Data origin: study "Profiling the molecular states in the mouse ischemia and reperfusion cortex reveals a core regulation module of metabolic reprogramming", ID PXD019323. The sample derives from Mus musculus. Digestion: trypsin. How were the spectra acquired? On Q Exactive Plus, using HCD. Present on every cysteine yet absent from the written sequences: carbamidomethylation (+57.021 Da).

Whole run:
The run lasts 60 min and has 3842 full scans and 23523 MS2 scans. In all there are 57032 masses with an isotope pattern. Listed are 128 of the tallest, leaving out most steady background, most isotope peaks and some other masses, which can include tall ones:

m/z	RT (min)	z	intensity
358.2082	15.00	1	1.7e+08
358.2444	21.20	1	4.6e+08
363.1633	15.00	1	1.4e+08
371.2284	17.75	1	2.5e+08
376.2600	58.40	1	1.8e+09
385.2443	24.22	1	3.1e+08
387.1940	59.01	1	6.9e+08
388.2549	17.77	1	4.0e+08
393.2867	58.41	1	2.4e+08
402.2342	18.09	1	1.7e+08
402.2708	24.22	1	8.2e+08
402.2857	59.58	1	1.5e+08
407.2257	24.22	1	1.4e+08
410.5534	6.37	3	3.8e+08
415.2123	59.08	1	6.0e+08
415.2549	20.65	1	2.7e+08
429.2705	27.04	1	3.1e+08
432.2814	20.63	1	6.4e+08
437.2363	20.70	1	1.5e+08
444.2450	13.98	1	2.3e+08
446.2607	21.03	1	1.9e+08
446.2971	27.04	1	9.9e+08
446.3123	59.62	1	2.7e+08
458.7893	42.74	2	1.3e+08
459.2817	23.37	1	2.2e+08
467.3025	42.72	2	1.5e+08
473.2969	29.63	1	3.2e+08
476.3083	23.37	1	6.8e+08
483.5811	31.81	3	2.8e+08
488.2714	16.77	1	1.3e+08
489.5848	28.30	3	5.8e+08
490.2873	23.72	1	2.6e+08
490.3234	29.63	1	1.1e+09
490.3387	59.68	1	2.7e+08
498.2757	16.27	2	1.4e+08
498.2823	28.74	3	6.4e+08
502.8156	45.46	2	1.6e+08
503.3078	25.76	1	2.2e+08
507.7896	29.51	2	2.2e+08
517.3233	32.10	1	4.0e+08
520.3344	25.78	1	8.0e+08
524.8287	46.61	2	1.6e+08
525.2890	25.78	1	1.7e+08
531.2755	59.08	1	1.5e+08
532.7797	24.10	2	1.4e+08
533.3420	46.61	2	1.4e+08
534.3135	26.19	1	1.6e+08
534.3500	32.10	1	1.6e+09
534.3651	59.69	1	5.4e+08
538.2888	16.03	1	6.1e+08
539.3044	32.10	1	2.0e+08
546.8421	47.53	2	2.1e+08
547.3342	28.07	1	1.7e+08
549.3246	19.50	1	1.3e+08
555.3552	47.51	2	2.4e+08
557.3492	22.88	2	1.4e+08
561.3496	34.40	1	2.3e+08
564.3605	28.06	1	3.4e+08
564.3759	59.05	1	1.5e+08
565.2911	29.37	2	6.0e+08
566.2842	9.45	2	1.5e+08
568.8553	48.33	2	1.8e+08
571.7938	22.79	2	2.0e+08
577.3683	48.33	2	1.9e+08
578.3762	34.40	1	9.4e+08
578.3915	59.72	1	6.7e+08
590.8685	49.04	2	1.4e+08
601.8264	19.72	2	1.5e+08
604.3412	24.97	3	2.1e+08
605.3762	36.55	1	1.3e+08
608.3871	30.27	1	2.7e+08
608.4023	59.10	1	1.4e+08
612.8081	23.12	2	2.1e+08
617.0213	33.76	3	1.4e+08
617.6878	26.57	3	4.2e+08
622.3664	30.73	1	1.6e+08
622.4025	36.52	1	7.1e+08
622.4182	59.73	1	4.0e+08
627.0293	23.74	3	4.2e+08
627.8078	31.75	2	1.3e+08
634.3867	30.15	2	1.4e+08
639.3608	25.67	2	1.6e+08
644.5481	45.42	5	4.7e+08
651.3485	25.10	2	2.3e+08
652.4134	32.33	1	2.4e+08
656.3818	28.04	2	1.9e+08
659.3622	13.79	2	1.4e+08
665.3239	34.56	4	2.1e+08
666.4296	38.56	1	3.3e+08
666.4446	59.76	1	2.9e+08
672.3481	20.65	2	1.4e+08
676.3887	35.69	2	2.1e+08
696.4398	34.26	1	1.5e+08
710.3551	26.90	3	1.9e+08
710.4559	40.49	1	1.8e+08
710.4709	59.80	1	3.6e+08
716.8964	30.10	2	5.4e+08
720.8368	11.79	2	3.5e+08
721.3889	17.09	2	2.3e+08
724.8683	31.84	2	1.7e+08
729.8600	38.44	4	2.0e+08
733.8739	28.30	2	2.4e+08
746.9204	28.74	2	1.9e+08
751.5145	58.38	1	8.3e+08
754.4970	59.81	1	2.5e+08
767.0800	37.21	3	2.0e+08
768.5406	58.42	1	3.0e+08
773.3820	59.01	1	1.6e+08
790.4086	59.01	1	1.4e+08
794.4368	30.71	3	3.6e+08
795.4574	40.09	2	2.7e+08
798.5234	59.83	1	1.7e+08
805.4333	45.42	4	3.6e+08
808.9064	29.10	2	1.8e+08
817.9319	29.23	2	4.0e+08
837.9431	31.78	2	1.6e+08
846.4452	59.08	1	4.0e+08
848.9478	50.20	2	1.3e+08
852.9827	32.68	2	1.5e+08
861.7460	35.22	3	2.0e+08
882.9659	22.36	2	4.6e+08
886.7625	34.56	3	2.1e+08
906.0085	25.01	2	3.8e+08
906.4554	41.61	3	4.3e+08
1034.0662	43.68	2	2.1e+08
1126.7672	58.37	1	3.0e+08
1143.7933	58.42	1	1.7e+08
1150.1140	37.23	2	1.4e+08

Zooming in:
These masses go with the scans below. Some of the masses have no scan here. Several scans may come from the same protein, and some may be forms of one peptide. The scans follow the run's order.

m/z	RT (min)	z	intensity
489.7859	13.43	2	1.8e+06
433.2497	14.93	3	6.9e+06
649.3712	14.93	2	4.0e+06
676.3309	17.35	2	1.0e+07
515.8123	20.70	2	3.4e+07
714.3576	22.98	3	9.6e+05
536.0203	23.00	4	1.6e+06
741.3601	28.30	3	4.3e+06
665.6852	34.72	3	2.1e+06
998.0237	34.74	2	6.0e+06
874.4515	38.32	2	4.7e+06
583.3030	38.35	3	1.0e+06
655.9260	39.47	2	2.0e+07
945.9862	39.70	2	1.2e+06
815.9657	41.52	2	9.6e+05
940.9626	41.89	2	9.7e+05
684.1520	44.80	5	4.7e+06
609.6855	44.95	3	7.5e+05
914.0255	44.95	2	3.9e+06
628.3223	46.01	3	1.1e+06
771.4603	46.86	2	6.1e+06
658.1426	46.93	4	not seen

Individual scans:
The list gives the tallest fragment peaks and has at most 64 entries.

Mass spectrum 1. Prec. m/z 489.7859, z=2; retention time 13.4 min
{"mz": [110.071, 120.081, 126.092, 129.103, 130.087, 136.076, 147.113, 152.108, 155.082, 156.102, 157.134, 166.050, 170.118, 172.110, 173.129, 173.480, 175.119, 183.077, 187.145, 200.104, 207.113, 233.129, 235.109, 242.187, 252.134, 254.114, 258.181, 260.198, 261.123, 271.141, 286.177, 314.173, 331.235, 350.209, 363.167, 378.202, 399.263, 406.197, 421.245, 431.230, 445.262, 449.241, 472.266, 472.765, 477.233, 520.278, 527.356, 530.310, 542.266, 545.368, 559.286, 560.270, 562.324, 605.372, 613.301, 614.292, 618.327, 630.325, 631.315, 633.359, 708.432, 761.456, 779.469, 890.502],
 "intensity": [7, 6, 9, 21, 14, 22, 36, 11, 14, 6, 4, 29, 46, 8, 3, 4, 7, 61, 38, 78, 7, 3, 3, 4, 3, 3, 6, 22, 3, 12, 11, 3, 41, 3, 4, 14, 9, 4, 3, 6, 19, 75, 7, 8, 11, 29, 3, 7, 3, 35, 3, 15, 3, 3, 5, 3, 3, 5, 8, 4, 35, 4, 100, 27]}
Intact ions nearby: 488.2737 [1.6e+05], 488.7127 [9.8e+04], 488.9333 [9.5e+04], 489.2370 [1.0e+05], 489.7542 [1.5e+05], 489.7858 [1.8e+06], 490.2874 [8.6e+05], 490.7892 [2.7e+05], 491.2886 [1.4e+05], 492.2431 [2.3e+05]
Interpreted peaks: 129.10 [y1-H2O] | 130.09 [y1-NH3] | 136.08 [immonium Y] | 147.11 [y1] | 172.11 [a2] | 183.08 [b2-NH3] | 200.10 [b2] | 207.11 [internal-AY-CO] | 235.11 [internal-AY] | 242.19 [y2-H2O] | 254.11 [b3-NH3] | 258.18 [internal-K[+86.0368]A-CO] | 260.20 [y2] | 271.14 [b3] | 286.18 [internal-K[+86.0368]A] | 331.24 [y3] | 350.21 [internal-YK[+86.0368]-CO] | 363.17 [internal-QAY] | 378.20 [internal-YK[+86.0368]] | 399.26 [internal-K[+86.0368]AL] | 449.24 [internal-AYK[+86.0368]] | 520.28 [internal-AYK[+86.0368]A] | 527.36 [y4-H2O] | 545.37 [y4] | 562.32 [internal-YK[+86.0368]AL] | 630.33 [b5-H2O] | 631.32 [b5-NH3] | 708.43 [y5] | 779.47 [y6] | 890.50 [y7-NH3]
Possible sequences:
#1 AQAYK[+86.0368]ALK	0.90
From: Mitochondrial import receptor subunit TOM34 (Tomm34, Q9CYG7)

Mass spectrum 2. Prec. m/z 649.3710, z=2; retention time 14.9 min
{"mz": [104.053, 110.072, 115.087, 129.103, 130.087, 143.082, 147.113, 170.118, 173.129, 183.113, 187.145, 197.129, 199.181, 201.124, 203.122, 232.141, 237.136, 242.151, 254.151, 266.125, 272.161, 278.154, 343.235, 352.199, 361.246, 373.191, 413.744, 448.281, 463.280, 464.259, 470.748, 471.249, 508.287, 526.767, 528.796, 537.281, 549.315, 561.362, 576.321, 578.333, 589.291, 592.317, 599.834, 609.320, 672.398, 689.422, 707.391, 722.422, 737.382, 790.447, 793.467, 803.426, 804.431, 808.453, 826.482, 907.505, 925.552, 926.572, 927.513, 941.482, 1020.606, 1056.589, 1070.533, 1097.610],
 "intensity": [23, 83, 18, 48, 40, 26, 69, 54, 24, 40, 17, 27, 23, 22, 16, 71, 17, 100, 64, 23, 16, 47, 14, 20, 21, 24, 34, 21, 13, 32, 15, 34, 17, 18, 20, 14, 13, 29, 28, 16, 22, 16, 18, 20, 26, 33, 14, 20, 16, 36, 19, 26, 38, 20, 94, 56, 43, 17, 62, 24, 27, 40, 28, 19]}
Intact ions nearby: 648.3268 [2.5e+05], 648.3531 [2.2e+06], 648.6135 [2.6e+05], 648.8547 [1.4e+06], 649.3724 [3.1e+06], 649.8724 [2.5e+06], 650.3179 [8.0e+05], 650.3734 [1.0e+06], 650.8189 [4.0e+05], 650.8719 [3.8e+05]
Interpreted peaks: 104.05 [immonium M] | 110.07 [immonium H] | 115.09 [a2] | 129.10 [y1-H2O] | 130.09 [y1-NH3] | 143.08 [b2] | 147.11 [y1] | 173.13 [internal-LS-CO] | 183.11 [internal-LS-H2O] | 201.12 [internal-LS] | 237.14 [internal-VH] | 242.15 [b3] | 266.13 [internal-HQ] | 343.24 [y2-H2O] | 361.25 [y2] | 373.19 [b4] | 413.74 [y6(2+)] | 448.28 [y3] | 463.28 [y7(2+)] | 528.80 [y8(2+)] | 561.36 [y4] | 576.32 [b10(2+)] | 578.33 [y9(2+)] | 609.32 [b6] | 672.40 [y5-NH3] | 689.42 [y5] | 737.38 [b7] | 826.48 [y6] | 925.55 [y7] | 1056.59 [y8]
Possible sequences:
#1 AAVMVHQLSK[+86.0368]K	0.90
From: Catenin beta-1 (Ctnnb1, Q02248)

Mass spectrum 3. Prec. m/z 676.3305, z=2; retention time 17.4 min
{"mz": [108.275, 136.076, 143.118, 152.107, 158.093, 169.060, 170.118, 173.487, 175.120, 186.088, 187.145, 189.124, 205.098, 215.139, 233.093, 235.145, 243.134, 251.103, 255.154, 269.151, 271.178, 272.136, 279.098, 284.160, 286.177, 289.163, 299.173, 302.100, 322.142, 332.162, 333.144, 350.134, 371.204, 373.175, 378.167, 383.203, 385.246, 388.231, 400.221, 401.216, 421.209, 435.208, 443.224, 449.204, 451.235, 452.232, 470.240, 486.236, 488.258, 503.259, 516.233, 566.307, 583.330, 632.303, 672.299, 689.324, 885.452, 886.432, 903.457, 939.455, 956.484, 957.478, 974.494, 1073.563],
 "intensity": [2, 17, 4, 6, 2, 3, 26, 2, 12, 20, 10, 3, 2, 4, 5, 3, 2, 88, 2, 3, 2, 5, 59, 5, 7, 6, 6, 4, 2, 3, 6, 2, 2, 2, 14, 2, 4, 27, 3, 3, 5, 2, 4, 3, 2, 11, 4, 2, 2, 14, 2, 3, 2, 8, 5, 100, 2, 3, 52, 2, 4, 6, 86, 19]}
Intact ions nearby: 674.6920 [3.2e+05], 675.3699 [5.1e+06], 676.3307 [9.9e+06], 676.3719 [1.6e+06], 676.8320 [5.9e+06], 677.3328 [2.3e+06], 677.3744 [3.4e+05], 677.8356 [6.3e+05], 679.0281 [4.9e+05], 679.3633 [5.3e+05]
Interpreted peaks: 136.08 [immonium Y] | 158.09 [y1-NH3] | 175.12 [y1] | 251.10 [a2] | 272.14 [y2-NH3] | 279.10 [b2] | 286.18 [internal-AK[+86.0368]] | 289.16 [y2] | 302.10 [internal-GED] | 371.20 [y3-NH3] | 378.17 [b3] | 385.25 [internal-VAK[+86.0368]] | 388.23 [y3] | 421.21 [a4] | 443.22 [y7-H2O(2+)] | 449.20 [b4] | 452.23 [y7(2+)] | 486.24 [y4-NH3] | 503.26 [y4] | 516.23 [internal-K[+86.0368]GED] | 632.30 [y5] | 672.30 [y6-NH3] | 689.32 [y6] | 885.45 [y7-H2O] | 886.43 [y7-NH3] | 903.46 [y7] | 956.48 [y8-H2O] | 974.49 [y8] | 1073.56 [y9]
Possible sequences:
#1 DYVAK[+86.0368]GEDVNR	0.90
From: Myotrophin (Mtpn, P62774)

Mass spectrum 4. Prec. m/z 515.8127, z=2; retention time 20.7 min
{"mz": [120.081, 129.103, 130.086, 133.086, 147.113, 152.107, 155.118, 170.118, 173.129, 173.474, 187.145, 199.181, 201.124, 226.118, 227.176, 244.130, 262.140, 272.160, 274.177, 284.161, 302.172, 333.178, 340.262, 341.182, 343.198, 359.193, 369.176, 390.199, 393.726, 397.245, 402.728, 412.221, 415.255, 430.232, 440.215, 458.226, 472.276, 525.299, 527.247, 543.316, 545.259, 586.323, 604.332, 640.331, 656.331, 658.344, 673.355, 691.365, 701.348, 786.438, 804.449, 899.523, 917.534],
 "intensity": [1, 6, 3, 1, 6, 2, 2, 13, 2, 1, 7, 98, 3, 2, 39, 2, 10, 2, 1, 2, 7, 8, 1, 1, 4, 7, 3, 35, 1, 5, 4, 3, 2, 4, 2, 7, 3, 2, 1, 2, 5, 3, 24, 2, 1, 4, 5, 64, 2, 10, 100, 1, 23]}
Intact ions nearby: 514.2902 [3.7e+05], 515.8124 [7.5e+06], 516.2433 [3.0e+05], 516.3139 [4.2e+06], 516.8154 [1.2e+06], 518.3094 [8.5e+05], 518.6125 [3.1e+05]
Interpreted peaks: 129.10 [y1-H2O] | 130.09 [y1-NH3] | 147.11 [y1] | 173.13 [internal-LS-CO] | 199.18 [a2] | 201.12 [internal-LS] | 227.18 [b2] | 244.13 [y2-H2O] | 262.14 [y2] | 272.16 [internal-K[+86.0368]G] | 274.18 [internal-SK[+86.0368]-CO] | 284.16 [internal-SK[+86.0368]-H2O] | 302.17 [internal-SK[+86.0368]] | 333.18 [y3] | 340.26 [b3] | 341.18 [internal-SK[+86.0368]G-H2O] | 343.20 [internal-K[+86.0368]GA] | 359.19 [internal-SK[+86.0368]G] | 390.20 [y4] | 393.73 [y7-H2O(2+)] | 397.25 [internal-LSK[+86.0368]-H2O] | 402.73 [y7(2+)] | 415.26 [internal-LSK[+86.0368]] | 430.23 [internal-SK[+86.0368]GA] | 458.23 [internal-K[+86.0368]GAD] | 472.28 [internal-LSK[+86.0368]G] | 586.32 [y5-H2O] | 604.33 [y5] | 673.36 [y6-H2O] | 691.37 [y6] | 786.44 [y7-H2O] | 804.45 [y7] | 899.52 [y8-H2O] | 917.53 [y8]
Possible sequences:
#1 LLLSK[+86.0368]GADK	0.90
From: Myotrophin (Mtpn, P62774)

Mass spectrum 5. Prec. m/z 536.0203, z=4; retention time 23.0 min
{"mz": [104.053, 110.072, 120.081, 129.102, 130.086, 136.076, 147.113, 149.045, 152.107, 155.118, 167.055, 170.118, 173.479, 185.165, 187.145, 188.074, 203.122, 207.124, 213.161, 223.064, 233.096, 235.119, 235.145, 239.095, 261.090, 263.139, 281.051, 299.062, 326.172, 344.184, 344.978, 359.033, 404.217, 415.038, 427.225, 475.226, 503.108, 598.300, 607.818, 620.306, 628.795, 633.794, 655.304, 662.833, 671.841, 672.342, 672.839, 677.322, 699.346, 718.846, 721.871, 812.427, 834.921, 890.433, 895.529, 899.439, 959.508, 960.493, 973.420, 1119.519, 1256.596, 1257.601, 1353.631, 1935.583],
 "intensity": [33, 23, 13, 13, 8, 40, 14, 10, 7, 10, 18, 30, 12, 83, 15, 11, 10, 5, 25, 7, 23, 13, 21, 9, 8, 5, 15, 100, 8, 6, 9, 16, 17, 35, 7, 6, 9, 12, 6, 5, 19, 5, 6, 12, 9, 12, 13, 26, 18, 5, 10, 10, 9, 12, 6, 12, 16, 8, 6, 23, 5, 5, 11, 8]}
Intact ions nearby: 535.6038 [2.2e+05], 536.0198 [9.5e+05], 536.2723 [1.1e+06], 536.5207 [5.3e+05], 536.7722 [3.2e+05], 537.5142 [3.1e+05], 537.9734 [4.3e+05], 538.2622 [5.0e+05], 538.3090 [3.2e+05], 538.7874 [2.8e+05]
Interpreted peaks: 104.05 [immonium M] | 110.07 [immonium H] | 120.08 [immonium F] | 129.10 [y1-H2O] | 130.09 [y1-NH3] | 147.11 [y1] | 185.17 [a2] | 207.12 [internal-PH-CO] | 213.16 [b2] | 233.10 [internal-ME-CO] | 235.12 [internal-PH] | 261.09 [internal-ME] | 344.18 [b5(2+)] | 404.22 [y4] | 475.23 [internal-MEK[+86.0368]] | 598.30 [y6] | 628.80 [y11(2+)] | 655.30 [internal-PHCFL] | 677.32 [y12(2+)] | 699.35 [y7] | 718.85 [y13-H2O(2+)] | 721.87 [b11(2+)] | 812.43 [y8] | 834.92 [y14(2+)] | 890.43 [y15-H2O(2+)] | 899.44 [y15(2+)] | 959.51 [y9] | 1119.52 [y10] | 1256.60 [y11] | 1257.60 [y11 M+1] | 1353.63 [y12]
Possible sequences:
#1 LVMEK[+86.0368]TPHCFLTGHGAEK	0.90
From: Isoaspartyl peptidase/L-asparaginase (Asrgl1, Q8C0M9)

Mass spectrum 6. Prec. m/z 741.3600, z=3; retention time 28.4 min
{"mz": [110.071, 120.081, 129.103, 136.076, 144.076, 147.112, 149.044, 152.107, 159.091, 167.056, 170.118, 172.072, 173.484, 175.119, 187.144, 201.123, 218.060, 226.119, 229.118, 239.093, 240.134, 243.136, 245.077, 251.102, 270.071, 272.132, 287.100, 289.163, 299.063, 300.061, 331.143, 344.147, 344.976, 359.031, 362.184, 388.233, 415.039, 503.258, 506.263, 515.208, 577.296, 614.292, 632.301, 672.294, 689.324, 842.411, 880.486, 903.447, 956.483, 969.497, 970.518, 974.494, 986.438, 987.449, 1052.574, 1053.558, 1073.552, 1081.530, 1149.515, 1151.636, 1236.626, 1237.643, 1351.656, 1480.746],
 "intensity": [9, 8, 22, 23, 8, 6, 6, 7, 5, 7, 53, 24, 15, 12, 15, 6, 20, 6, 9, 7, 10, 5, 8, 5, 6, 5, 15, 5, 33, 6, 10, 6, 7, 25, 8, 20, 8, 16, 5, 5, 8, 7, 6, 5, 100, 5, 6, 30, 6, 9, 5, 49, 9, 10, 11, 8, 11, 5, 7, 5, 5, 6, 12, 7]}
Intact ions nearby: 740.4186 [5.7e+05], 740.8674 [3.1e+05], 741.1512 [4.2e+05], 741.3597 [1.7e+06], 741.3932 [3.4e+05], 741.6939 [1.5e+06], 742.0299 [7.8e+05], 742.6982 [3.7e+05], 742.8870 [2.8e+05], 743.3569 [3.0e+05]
Against scan 3, the neutral mass is about 870.41 Da heavier. The peaks in common include scan 3's y2, y3, y4, y5, y6, y7, y8 and y9. Shifted by that mass: that scan's b2 to 1149.52 (b10 here).
Interpreted peaks: 136.08 [immonium Y] | 144.08 [a2] | 172.07 [b2] | 175.12 [y1] | 201.12 [internal-DL-CO] | 229.12 [internal-DL] | 245.08 [internal-DE] | 270.07 [b3-NH3] | 272.13 [y2-NH3] | 287.10 [b3] | 289.16 [y2] | 344.15 [internal-DLD] | 388.23 [y3] | 503.26 [y4] | 506.26 [internal-VKDY] | 515.21 [b5] | 614.29 [y5-H2O] | 632.30 [y5] | 672.29 [y6-NH3] | 689.32 [y6] | 903.45 [y7] | 956.48 [y8-H2O] | 974.49 [y8] | 986.44 [b9] | 987.45 [b9 M+1] | 1073.55 [y9] | 1149.52 [b10] | 1236.63 [y10] | 1351.66 [y11]
Possible sequences:
#1 NGDLDEVKDYVAK[+86.0368]GEDVNR	0.90
From: Myotrophin (Mtpn, P62774)

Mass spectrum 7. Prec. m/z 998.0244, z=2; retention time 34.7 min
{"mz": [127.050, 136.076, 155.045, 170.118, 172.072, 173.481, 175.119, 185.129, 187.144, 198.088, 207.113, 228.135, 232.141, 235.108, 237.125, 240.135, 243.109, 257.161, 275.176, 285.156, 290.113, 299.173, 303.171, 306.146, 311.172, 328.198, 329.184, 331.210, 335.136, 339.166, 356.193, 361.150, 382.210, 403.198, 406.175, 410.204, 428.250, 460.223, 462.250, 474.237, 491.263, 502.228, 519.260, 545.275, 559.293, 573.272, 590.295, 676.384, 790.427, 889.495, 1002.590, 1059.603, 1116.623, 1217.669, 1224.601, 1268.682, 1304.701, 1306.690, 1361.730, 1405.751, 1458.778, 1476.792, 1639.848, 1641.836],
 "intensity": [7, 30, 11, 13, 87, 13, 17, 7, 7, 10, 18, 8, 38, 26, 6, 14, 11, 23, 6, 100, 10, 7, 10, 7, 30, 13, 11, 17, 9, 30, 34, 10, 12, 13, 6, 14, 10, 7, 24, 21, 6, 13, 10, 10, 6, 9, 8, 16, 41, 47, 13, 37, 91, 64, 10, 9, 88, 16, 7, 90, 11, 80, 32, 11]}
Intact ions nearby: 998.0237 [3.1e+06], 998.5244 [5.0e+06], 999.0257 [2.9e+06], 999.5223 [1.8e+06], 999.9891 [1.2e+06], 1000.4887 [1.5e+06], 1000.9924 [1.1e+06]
Interpreted peaks: 136.08 [immonium Y] | 155.05 [b2-NH3] | 172.07 [b2] | 175.12 [y1] | 185.13 [internal-LA] | 207.11 [internal-AY-CO] | 228.14 [internal-NL] | 232.14 [y2] | 235.11 [internal-AY] | 257.16 [a3] | 285.16 [b3] | 299.17 [internal-NLA] | 306.15 [internal-AYA] | 328.20 [a4] | 329.18 [internal-NK[+86.0368]] | 331.21 [y3] | 339.17 [b4-NH3] | 356.19 [b4] | 428.25 [internal-VNK[+86.0368]] | 460.22 [internal-NK[+86.0368]M] | 462.25 [y4] | 491.26 [a5] | 502.23 [b5-NH3] | 519.26 [b5] | 559.29 [internal-VNK[+86.0368]M] | 573.27 [b6-NH3] | 590.30 [b6] | 676.38 [y5] | 790.43 [y6] | 889.50 [y7] | 1059.60 [y9] | 1116.62 [y10] | 1217.67 [y11] | 1304.70 [y12] | 1405.75 [y13] | 1458.78 [y14-H2O] | 1476.79 [y14] | 1639.85 [y15]
Possible sequences:
#1 GNLAYATSTGGIVNK[+86.0368]MVGR	0.90
From: Isoaspartyl peptidase/L-asparaginase (Asrgl1, Q8C0M9)

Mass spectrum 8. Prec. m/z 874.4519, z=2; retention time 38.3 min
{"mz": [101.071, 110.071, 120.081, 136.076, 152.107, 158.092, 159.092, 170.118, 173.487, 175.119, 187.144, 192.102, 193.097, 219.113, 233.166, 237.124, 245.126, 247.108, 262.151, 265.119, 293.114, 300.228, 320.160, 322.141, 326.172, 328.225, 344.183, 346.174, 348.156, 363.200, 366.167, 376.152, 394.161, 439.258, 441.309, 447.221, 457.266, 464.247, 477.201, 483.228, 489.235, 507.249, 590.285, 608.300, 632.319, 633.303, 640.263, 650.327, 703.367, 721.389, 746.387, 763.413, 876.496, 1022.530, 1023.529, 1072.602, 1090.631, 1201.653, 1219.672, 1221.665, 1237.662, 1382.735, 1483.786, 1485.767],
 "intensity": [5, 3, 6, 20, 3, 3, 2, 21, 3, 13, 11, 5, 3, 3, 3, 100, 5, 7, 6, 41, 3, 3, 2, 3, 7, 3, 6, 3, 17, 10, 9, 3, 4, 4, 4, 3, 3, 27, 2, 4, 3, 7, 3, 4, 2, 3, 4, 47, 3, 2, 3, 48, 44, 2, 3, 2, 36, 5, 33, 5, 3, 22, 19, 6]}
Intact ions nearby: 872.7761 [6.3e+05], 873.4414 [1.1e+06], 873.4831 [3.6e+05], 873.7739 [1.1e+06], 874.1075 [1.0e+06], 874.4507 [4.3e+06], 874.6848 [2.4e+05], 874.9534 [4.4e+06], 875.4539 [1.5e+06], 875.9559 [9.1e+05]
Interpreted peaks: 136.08 [immonium Y] | 158.09 [y1-NH3] | 159.09 [immonium W] | 175.12 [y1] | 237.12 [a2] | 245.13 [y2-NH3] | 247.11 [b2-H2O] | 262.15 [y2] | 265.12 [b2] | 293.11 [internal-YE] | 300.23 [internal-K[+86.0368]L-CO] | 326.17 [internal-EK[+86.0368]-H2O] | 328.23 [internal-K[+86.0368]L] | 344.18 [internal-EK[+86.0368]] | 346.17 [y3-NH3] | 348.16 [b3-H2O] | 363.20 [y3] | 366.17 [b3] | 376.15 [internal-TYE-H2O] | 394.16 [internal-TYE] | 439.26 [internal-EK[+86.0368]L-H2O] | 441.31 [internal-K[+86.0368]LL] | 447.22 [y4-NH3] | 457.27 [internal-EK[+86.0368]L] | 464.25 [y4] | 489.24 [internal-YEK[+86.0368]-H2O] | 507.25 [internal-YEK[+86.0368]] | 632.32 [y5-H2O] | 633.30 [y5-NH3] | 640.26 [b5-H2O] | 650.33 [y5] | 746.39 [y6-NH3] | 763.41 [y6] | 876.50 [y7] | 1090.63 [y8] | 1201.65 [y9-H2O] | 1219.67 [y9] | 1382.74 [y10] | 1483.79 [y11]
Possible sequences:
#1 TYTYEK[+86.0368]LLWTTSR	0.90
From: Catenin beta-1 (Ctnnb1, Q02248)

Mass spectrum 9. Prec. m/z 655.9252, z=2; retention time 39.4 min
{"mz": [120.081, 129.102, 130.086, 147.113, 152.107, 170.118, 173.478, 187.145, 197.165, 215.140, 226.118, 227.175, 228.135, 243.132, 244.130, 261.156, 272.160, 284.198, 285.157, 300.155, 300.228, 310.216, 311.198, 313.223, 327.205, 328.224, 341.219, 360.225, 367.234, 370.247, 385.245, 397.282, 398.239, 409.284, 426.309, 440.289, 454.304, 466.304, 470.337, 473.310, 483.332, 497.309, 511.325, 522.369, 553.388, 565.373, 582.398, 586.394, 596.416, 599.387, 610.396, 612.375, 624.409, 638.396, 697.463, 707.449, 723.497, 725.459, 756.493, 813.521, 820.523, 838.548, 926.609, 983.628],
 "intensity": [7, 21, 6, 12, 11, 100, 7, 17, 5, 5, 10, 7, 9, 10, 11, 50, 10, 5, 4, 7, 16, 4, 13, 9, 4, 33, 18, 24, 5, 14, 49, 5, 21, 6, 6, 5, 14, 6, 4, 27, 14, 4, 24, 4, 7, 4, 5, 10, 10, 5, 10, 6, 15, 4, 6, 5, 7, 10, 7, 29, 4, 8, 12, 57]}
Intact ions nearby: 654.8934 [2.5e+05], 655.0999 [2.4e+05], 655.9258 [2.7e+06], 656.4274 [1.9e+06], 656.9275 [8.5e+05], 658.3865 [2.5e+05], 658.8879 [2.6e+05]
Interpreted peaks: 129.10 [y1-H2O] | 130.09 [y1-NH3] | 147.11 [y1] | 227.18 [internal-LI] | 228.14 [internal-GLG] | 244.13 [y2-NH3] | 261.16 [y2] | 272.16 [internal-K[+86.0368]G] | 284.20 [internal-GLI] | 285.16 [internal-GLGG] | 300.23 [a2] | 310.22 [b2-H2O] | 311.20 [b2-NH3] | 327.21 [internal-LVN] | 328.22 [b2] | 341.22 [internal-LGGL] | 360.23 [y3] | 367.23 [b3-H2O] | 385.25 [b3] | 397.28 [internal-GLIL] | 440.29 [internal-ILVN] | 473.31 [y4] | 586.39 [y5] | 599.39 [y11(2+)] | 612.38 [b6] | 697.46 [a7] | 707.45 [b7-H2O] | 725.46 [b7] | 756.49 [y7] | 813.52 [y8] | 838.55 [b8] | 926.61 [y9] | 983.63 [y10]
Possible sequences:
#1 LK[+86.0368]GLGGLILVNK	0.90
From: Isoaspartyl peptidase/L-asparaginase (Asrgl1, Q8C0M9)

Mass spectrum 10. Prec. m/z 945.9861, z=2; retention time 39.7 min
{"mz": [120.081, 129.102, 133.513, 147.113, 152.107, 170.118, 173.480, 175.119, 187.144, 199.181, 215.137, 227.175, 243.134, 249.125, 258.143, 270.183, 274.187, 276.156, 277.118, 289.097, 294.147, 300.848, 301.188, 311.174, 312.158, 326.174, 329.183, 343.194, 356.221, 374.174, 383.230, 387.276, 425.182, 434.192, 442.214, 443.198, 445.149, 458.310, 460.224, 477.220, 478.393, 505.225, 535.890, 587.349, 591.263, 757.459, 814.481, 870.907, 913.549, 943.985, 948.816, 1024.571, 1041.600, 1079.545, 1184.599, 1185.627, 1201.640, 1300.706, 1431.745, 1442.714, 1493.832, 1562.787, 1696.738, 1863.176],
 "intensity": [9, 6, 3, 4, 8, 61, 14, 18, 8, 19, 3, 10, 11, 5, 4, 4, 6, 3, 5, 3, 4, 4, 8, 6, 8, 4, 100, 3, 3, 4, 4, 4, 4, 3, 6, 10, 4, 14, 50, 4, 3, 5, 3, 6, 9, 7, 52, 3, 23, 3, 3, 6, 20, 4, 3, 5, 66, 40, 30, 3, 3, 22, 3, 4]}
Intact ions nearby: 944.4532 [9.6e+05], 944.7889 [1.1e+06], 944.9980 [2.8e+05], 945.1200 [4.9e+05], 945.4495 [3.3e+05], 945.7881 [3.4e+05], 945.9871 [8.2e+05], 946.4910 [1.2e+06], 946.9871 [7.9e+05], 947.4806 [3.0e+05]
Interpreted peaks: 175.12 [y1] | 243.13 [internal-IE] | 274.19 [y2] | 289.10 [internal-CQ] | 301.19 [a2] | 311.17 [b2-H2O] | 312.16 [b2-NH3] | 329.18 [b2] | 387.28 [y3] | 442.21 [b3-H2O] | 443.20 [b3-NH3] | 458.31 [y4] | 460.22 [b3] | 477.22 [internal-K[+86.0368]MM] | 587.35 [y5] | 591.26 [b4] | 757.46 [y7] | 814.48 [y8] | 913.55 [y9] | 1024.57 [y10-NH3] | 1041.60 [y10] | 1201.64 [y11] | 1300.71 [y12] | 1431.75 [y13] | 1562.79 [y14]
Possible sequences:
#1 NK[+86.0368]MMVCQVGGIEALVR	0.90
From: Catenin beta-1 (Ctnnb1, Q02248)

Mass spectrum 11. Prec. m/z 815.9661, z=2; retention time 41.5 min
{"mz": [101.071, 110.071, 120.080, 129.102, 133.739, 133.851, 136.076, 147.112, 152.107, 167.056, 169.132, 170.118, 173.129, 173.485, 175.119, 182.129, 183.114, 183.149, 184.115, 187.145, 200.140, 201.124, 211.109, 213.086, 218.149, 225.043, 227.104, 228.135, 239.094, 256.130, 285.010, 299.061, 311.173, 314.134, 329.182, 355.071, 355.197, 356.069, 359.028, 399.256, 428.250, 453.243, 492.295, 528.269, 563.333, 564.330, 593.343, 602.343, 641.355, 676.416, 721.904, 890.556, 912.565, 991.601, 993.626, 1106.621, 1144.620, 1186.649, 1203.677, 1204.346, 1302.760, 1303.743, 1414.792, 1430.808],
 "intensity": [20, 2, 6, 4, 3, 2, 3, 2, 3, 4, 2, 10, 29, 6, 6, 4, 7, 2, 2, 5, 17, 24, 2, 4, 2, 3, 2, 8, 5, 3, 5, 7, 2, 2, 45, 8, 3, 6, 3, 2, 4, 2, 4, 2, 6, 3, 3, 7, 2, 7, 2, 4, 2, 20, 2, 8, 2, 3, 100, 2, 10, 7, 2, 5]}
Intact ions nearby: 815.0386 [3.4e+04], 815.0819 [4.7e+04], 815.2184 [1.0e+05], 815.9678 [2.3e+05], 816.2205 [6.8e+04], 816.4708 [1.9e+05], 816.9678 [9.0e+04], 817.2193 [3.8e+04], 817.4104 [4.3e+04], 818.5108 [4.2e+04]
Interpreted peaks: 101.07 [immonium Q] | 120.08 [immonium F] | 173.13 [a2] | 175.12 [y1] | 183.11 [b2-H2O] | 184.12 [b2-H2O M+1] | 200.14 [internal-VQ-CO] | 201.12 [b2] | 213.09 [internal-PD] | 228.14 [internal-VQ] | 311.17 [b3-H2O] | 314.13 [internal-PDT] | 329.18 [b3] | 428.25 [b4] | 492.30 [y4] | 528.27 [internal-PDTK[+86.0368]] | 563.33 [y5] | 593.34 [y10-H2O(2+)] | 602.34 [y10(2+)] | 641.36 [internal-PDTK[+86.0368]L] | 676.42 [y6] | 890.56 [y7] | 991.60 [y8] | 1106.62 [y9] | 1186.65 [y10-NH3] | 1203.68 [y10] | 1302.76 [y11] | 1430.81 [y12]
Possible sequences:
#1 TVQVPDTK[+86.0368]LAGFLR	0.90
From: Brefeldin A-inhibited guanine nucleotide-exchange protein 3 (Arfgef3, Q3UGY8)

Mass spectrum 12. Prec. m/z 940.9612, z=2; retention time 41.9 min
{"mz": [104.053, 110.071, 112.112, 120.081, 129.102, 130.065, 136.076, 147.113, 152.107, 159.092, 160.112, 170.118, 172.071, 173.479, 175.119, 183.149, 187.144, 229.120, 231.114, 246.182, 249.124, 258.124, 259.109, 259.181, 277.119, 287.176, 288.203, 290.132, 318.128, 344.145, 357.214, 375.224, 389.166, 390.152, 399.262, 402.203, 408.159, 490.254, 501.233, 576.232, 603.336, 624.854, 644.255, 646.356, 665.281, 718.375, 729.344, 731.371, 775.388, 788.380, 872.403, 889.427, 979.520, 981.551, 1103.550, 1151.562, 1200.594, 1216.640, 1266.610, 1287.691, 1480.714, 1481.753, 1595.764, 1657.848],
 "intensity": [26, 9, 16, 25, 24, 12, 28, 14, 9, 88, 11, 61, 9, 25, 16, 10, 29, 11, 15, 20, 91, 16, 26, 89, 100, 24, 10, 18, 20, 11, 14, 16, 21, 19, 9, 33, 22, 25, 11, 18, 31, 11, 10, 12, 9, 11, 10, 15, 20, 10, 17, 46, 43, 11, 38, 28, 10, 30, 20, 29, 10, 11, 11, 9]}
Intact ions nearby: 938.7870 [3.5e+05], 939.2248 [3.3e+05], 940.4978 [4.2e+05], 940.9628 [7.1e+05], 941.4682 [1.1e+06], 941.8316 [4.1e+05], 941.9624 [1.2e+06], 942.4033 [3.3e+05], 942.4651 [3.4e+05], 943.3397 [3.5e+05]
Interpreted peaks: 104.05 [immonium M] | 120.08 [immonium F] | 129.10 [y1-H2O] | 147.11 [y1] | 159.09 [immonium W] | 172.07 [internal-NG] | 229.12 [internal-DL] | 246.18 [y2] | 249.12 [a2] | 258.12 [internal-WA] | 259.11 [b2-H2O] | 277.12 [b2] | 290.13 [internal-MW-CO] | 318.13 [internal-MW] | 344.15 [internal-DLD] | 357.21 [y3-H2O] | 375.22 [y3] | 389.17 [internal-MWA] | 390.15 [b3-H2O] | 399.26 [internal-ALK[+86.0368]] | 408.16 [b3] | 490.25 [y4] | 501.23 [internal-K[+86.0368]NGD] | 576.23 [b4-H2O] | 603.34 [y5] | 665.28 [b5] | 718.38 [y6] | 775.39 [y7] | 872.40 [y8-NH3] | 889.43 [y8] | 1103.55 [y9] | 1216.64 [y10] | 1287.69 [y11]
Possible sequences:
#1 EFMWALK[+86.0368]NGDLDEVK	0.90
From: Myotrophin (Mtpn, P62774)

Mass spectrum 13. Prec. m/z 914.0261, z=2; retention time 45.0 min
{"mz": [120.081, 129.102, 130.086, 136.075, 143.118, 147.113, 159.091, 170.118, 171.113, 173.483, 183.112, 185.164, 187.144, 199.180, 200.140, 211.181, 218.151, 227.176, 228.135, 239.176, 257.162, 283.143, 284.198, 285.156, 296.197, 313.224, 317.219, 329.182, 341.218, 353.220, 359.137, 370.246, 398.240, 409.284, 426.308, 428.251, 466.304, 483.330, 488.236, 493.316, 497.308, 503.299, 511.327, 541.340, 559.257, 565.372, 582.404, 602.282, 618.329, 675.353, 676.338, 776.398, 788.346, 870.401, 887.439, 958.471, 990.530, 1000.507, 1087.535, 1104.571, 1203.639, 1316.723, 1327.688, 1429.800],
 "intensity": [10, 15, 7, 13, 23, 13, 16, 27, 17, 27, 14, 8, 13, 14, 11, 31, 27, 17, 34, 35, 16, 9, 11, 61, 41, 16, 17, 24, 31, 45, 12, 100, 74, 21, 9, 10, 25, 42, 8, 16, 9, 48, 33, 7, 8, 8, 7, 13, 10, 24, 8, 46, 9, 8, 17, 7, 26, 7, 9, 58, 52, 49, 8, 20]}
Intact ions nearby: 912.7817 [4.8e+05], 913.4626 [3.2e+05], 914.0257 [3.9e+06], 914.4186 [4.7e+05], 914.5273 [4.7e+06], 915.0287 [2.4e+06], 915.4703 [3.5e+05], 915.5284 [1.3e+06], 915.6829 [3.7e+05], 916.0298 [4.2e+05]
Interpreted peaks: 129.10 [y1-H2O] | 130.09 [y1-NH3] | 143.12 [a2] | 147.11 [y1] | 159.09 [immonium W] | 171.11 [b2] | 199.18 [internal-LI-CO] | 200.14 [a3] | 218.15 [y2] | 227.18 [internal-LI] | 228.14 [b3] | 257.16 [a4] | 284.20 [internal-GLI] | 285.16 [b4] | 317.22 [y3] | 329.18 [internal-NK[+86.0368]] | 341.22 [internal-LGGL] | 359.14 [internal-GDW] | 370.25 [a5] | 398.24 [b5] | 428.25 [internal-VNK[+86.0368]] | 483.33 [a6] | 488.24 [internal-K[+86.0368]TGD] | 493.32 [b6-H2O] | 503.30 [y4] | 511.33 [b6] | 541.34 [internal-LVNK[+86.0368]] | 618.33 [y5] | 675.35 [y6] | 776.40 [y7] | 990.53 [y8] | 1087.54 [y9-NH3] | 1104.57 [y9] | 1203.64 [y10] | 1316.72 [y11] | 1429.80 [y12]
Possible sequences:
#1 GLGGLILVNK[+86.0368]TGDWVAK	0.90
From: Isoaspartyl peptidase/L-asparaginase (Asrgl1, Q8C0M9)

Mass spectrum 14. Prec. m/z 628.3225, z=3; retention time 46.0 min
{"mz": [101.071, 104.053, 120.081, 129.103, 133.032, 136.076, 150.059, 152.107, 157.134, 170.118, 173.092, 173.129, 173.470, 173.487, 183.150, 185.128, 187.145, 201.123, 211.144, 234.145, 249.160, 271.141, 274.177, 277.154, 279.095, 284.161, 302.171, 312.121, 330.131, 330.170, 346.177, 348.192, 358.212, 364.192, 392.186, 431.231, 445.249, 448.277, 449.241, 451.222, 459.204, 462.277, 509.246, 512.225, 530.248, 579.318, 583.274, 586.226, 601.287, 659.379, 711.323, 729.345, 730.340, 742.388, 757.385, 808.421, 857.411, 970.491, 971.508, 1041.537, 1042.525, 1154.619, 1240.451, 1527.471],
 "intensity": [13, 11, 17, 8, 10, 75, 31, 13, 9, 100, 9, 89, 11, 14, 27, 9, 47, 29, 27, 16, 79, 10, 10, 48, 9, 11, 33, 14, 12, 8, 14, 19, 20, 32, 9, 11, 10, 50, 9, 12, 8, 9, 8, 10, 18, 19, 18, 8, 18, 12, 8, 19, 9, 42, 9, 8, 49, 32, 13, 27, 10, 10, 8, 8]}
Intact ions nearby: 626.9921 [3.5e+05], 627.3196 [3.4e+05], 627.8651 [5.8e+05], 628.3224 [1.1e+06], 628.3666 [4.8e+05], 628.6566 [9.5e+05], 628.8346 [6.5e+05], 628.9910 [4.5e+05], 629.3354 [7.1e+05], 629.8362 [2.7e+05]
Interpreted peaks: 101.07 [immonium Q] | 104.05 [immonium M] | 129.10 [y1-H2O] | 136.08 [immonium Y] | 157.13 [internal-LA-CO] | 173.13 [a2] | 185.13 [internal-LA] | 201.12 [b2] | 234.15 [y2] | 271.14 [internal-AAQ] | 302.17 [a3] | 312.12 [internal-EEA-H2O] | 330.13 [internal-EEA] | 330.17 [b3] | 392.19 [internal-LDY] | 448.28 [y3] | 459.20 [b4] | 509.25 [internal-YMK[+86.0368]] | 530.25 [b5] | 579.32 [y4] | 583.27 [b6-H2O] | 601.29 [b6] | 711.32 [b7-H2O] | 729.35 [b7] | 742.39 [y5] | 857.41 [y6] | 970.49 [y7] | 1041.54 [y8] | 1154.62 [y9]
Possible sequences:
#1 TVEEAAQLALDYMK[+86.0368]SK	0.90
From: Isoaspartyl peptidase/L-asparaginase (Asrgl1, Q8C0M9)

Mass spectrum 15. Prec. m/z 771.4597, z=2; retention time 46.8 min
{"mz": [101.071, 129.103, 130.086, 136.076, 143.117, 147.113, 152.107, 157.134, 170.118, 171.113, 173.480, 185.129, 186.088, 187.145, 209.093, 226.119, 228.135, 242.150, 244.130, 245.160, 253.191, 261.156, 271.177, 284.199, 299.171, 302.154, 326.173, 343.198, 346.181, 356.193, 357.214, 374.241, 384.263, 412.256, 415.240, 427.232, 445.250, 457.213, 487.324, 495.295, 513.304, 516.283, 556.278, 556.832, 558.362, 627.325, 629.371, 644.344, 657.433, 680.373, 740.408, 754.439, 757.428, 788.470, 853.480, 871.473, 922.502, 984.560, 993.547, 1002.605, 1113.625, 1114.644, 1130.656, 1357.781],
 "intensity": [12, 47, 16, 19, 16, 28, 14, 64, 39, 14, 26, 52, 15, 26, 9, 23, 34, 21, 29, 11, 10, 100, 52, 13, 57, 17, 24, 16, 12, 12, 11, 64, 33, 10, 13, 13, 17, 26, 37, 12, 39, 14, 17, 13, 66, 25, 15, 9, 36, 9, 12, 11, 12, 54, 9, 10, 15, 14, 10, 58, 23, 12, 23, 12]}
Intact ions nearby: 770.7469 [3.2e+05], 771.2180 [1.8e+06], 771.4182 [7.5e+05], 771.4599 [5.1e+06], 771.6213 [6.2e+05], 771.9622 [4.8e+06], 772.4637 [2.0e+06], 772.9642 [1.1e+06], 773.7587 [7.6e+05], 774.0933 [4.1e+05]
Interpreted peaks: 101.07 [immonium Q] | 129.10 [y1-H2O] | 130.09 [y1-NH3] | 143.12 [internal-GL-CO] | 147.11 [y1] | 157.13 [a2] | 171.11 [internal-GL] | 185.13 [b2] | 186.09 [internal-AGG] | 228.14 [internal-LN] | 242.15 [b3] | 244.13 [y2-NH3] | 261.16 [y2] | 271.18 [a4] | 284.20 [internal-VAL] | 299.17 [b4] | 302.15 [internal-MVA] | 343.20 [internal-QK[+86.0368]] | 346.18 [internal-K[+86.0368]M] | 356.19 [internal-GGLQ] | 357.21 [y3-NH3] | 374.24 [y3] | 384.26 [a5] | 412.26 [b5] | 415.24 [internal-MVAL] | 445.25 [internal-K[+86.0368]MV] | 487.32 [y4] | 513.30 [internal-GLQK[+86.0368]] | 516.28 [internal-K[+86.0368]MVA] | 558.36 [y5] | 657.43 [y6] | 754.44 [b7] | 788.47 [y7] | 984.56 [b9] | 1002.61 [y8] | 1113.63 [y9-NH3] | 1130.66 [y9] | 1357.78 [y12]
Possible sequences:
#1 LAGGLQK[+86.0368]MVALLNK	0.90
From: Catenin beta-1 (Ctnnb1, Q02248)

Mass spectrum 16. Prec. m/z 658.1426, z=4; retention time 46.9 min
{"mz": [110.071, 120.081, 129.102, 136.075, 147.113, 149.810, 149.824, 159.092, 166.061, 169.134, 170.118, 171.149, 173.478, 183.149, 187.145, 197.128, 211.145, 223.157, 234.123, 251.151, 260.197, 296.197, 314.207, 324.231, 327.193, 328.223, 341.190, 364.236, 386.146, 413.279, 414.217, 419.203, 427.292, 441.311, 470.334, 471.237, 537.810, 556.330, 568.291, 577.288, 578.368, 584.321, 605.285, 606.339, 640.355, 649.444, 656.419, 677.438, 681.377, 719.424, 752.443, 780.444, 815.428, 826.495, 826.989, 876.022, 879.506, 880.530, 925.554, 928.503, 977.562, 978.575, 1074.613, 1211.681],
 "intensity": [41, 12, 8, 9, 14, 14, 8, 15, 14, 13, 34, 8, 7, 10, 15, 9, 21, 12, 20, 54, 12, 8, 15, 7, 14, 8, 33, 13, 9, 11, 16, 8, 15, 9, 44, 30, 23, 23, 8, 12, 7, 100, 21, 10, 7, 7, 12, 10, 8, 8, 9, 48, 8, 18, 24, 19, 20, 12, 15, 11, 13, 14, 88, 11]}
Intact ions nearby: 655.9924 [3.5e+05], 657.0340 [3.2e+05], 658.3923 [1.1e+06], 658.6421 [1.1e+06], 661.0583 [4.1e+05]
Interpreted peaks: 110.07 [immonium H] | 129.10 [y1-H2O] | 136.08 [immonium Y] | 147.11 [y1] | 159.09 [immonium W] | 169.13 [internal-PV-CO] | 183.15 [internal-LP-CO] | 187.15 [y3(2+)] | 197.13 [internal-PV] | 211.15 [internal-LP] | 223.16 [a2] | 251.15 [b2] | 260.20 [y2] | 296.20 [internal-PVV] | 314.21 [internal-VK[+86.0368]] | 324.23 [internal-PLI] | 328.22 [internal-K[+86.0368]L] | 341.19 [b6(2+)] | 364.24 [internal-LLH] | 413.28 [internal-VVK[+86.0368]] | 414.22 [b3] | 419.20 [internal-HPPS] | 427.29 [internal-VK[+86.0368]L] | 441.31 [internal-K[+86.0368]LL] | 470.33 [y4] | 471.24 [b4] | 537.81 [y9(2+)] | 556.33 [a5] | 578.37 [internal-K[+86.0368]LLH] | 584.32 [b5] | 605.29 [internal-PPSHW] | 606.34 [y10(2+)] | 656.42 [y5] | 681.38 [b6] | 719.42 [y12(2+)] | 752.44 [a7] | 780.44 [b7] | 826.50 [y13(2+)] | 826.99 [b14(2+)] | 876.02 [y14(2+)] | 879.51 [b8] | 925.55 [y15(2+)] | 977.56 [y8] | 978.58 [b9] | 1074.61 [y9] | 1211.68 [y10]
Possible sequences:
#1 LHYGLPVVVK[+86.0368]LLHPPSHWPLIK	0.90
From: Catenin beta-1 (Ctnnb1, Q02248)

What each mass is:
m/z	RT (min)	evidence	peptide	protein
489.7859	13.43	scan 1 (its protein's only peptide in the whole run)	AQAYK[+86.0368]ALK	Tomm34 (rests on one peptide)
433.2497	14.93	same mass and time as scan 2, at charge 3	AAVMVHQLSK[+86.0368]K	Ctnnb1
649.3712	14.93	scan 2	AAVMVHQLSK[+86.0368]K	Ctnnb1
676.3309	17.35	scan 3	DYVAK[+86.0368]GEDVNR	Mtpn
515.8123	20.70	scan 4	LLLSK[+86.0368]GADK	Mtpn
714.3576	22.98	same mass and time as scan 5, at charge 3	LVMEK[+86.0368]TPHCFLTGHGAEK	Asrgl1
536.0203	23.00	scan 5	LVMEK[+86.0368]TPHCFLTGHGAEK	Asrgl1
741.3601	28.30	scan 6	NGDLDEVKDYVAK[+86.0368]GEDVNR	Mtpn
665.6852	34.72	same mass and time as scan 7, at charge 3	GNLAYATSTGGIVNK[+86.0368]MVGR	Asrgl1
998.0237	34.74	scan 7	GNLAYATSTGGIVNK[+86.0368]MVGR	Asrgl1
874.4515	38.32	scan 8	TYTYEK[+86.0368]LLWTTSR	Ctnnb1
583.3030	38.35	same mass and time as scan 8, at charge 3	TYTYEK[+86.0368]LLWTTSR	Ctnnb1
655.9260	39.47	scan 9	LK[+86.0368]GLGGLILVNK	Asrgl1
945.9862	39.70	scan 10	NK[+86.0368]MMVCQVGGIEALVR	Ctnnb1
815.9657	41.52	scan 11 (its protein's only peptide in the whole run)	TVQVPDTK[+86.0368]LAGFLR	Arfgef3 (rests on one peptide)
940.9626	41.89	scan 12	EFMWALK[+86.0368]NGDLDEVK	Mtpn
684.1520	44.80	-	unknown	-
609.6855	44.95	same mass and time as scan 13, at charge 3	GLGGLILVNK[+86.0368]TGDWVAK	Asrgl1
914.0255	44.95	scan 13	GLGGLILVNK[+86.0368]TGDWVAK	Asrgl1
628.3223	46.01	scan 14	TVEEAAQLALDYMK[+86.0368]SK	Asrgl1
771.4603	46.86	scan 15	LAGGLQK[+86.0368]MVALLNK	Ctnnb1
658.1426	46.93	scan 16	LHYGLPVVVK[+86.0368]LLHPPSHWPLIK	Ctnnb1

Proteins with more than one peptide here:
- Scans 2, 8, 10, 15 and 16: 5 peptides of Catenin beta-1 (Ctnnb1, Q02248). These scans cover residues 171-181, 275-288, 330-342, 434-449 and 487-508 of its 781 residues.
- Scans 3, 4, 6 and 12: 4 peptides of Myotrophin (Mtpn, P62774). These scans cover residues 5-30 and 86-94 of its 118 residues.
- Scans 5, 7, 9, 13 and 14: 5 peptides of Isoaspartyl peptidase/L-asparaginase (Asrgl1, Q8C0M9). These scans cover residues 124-141, 195-213 and 260-294 of its 326 residues.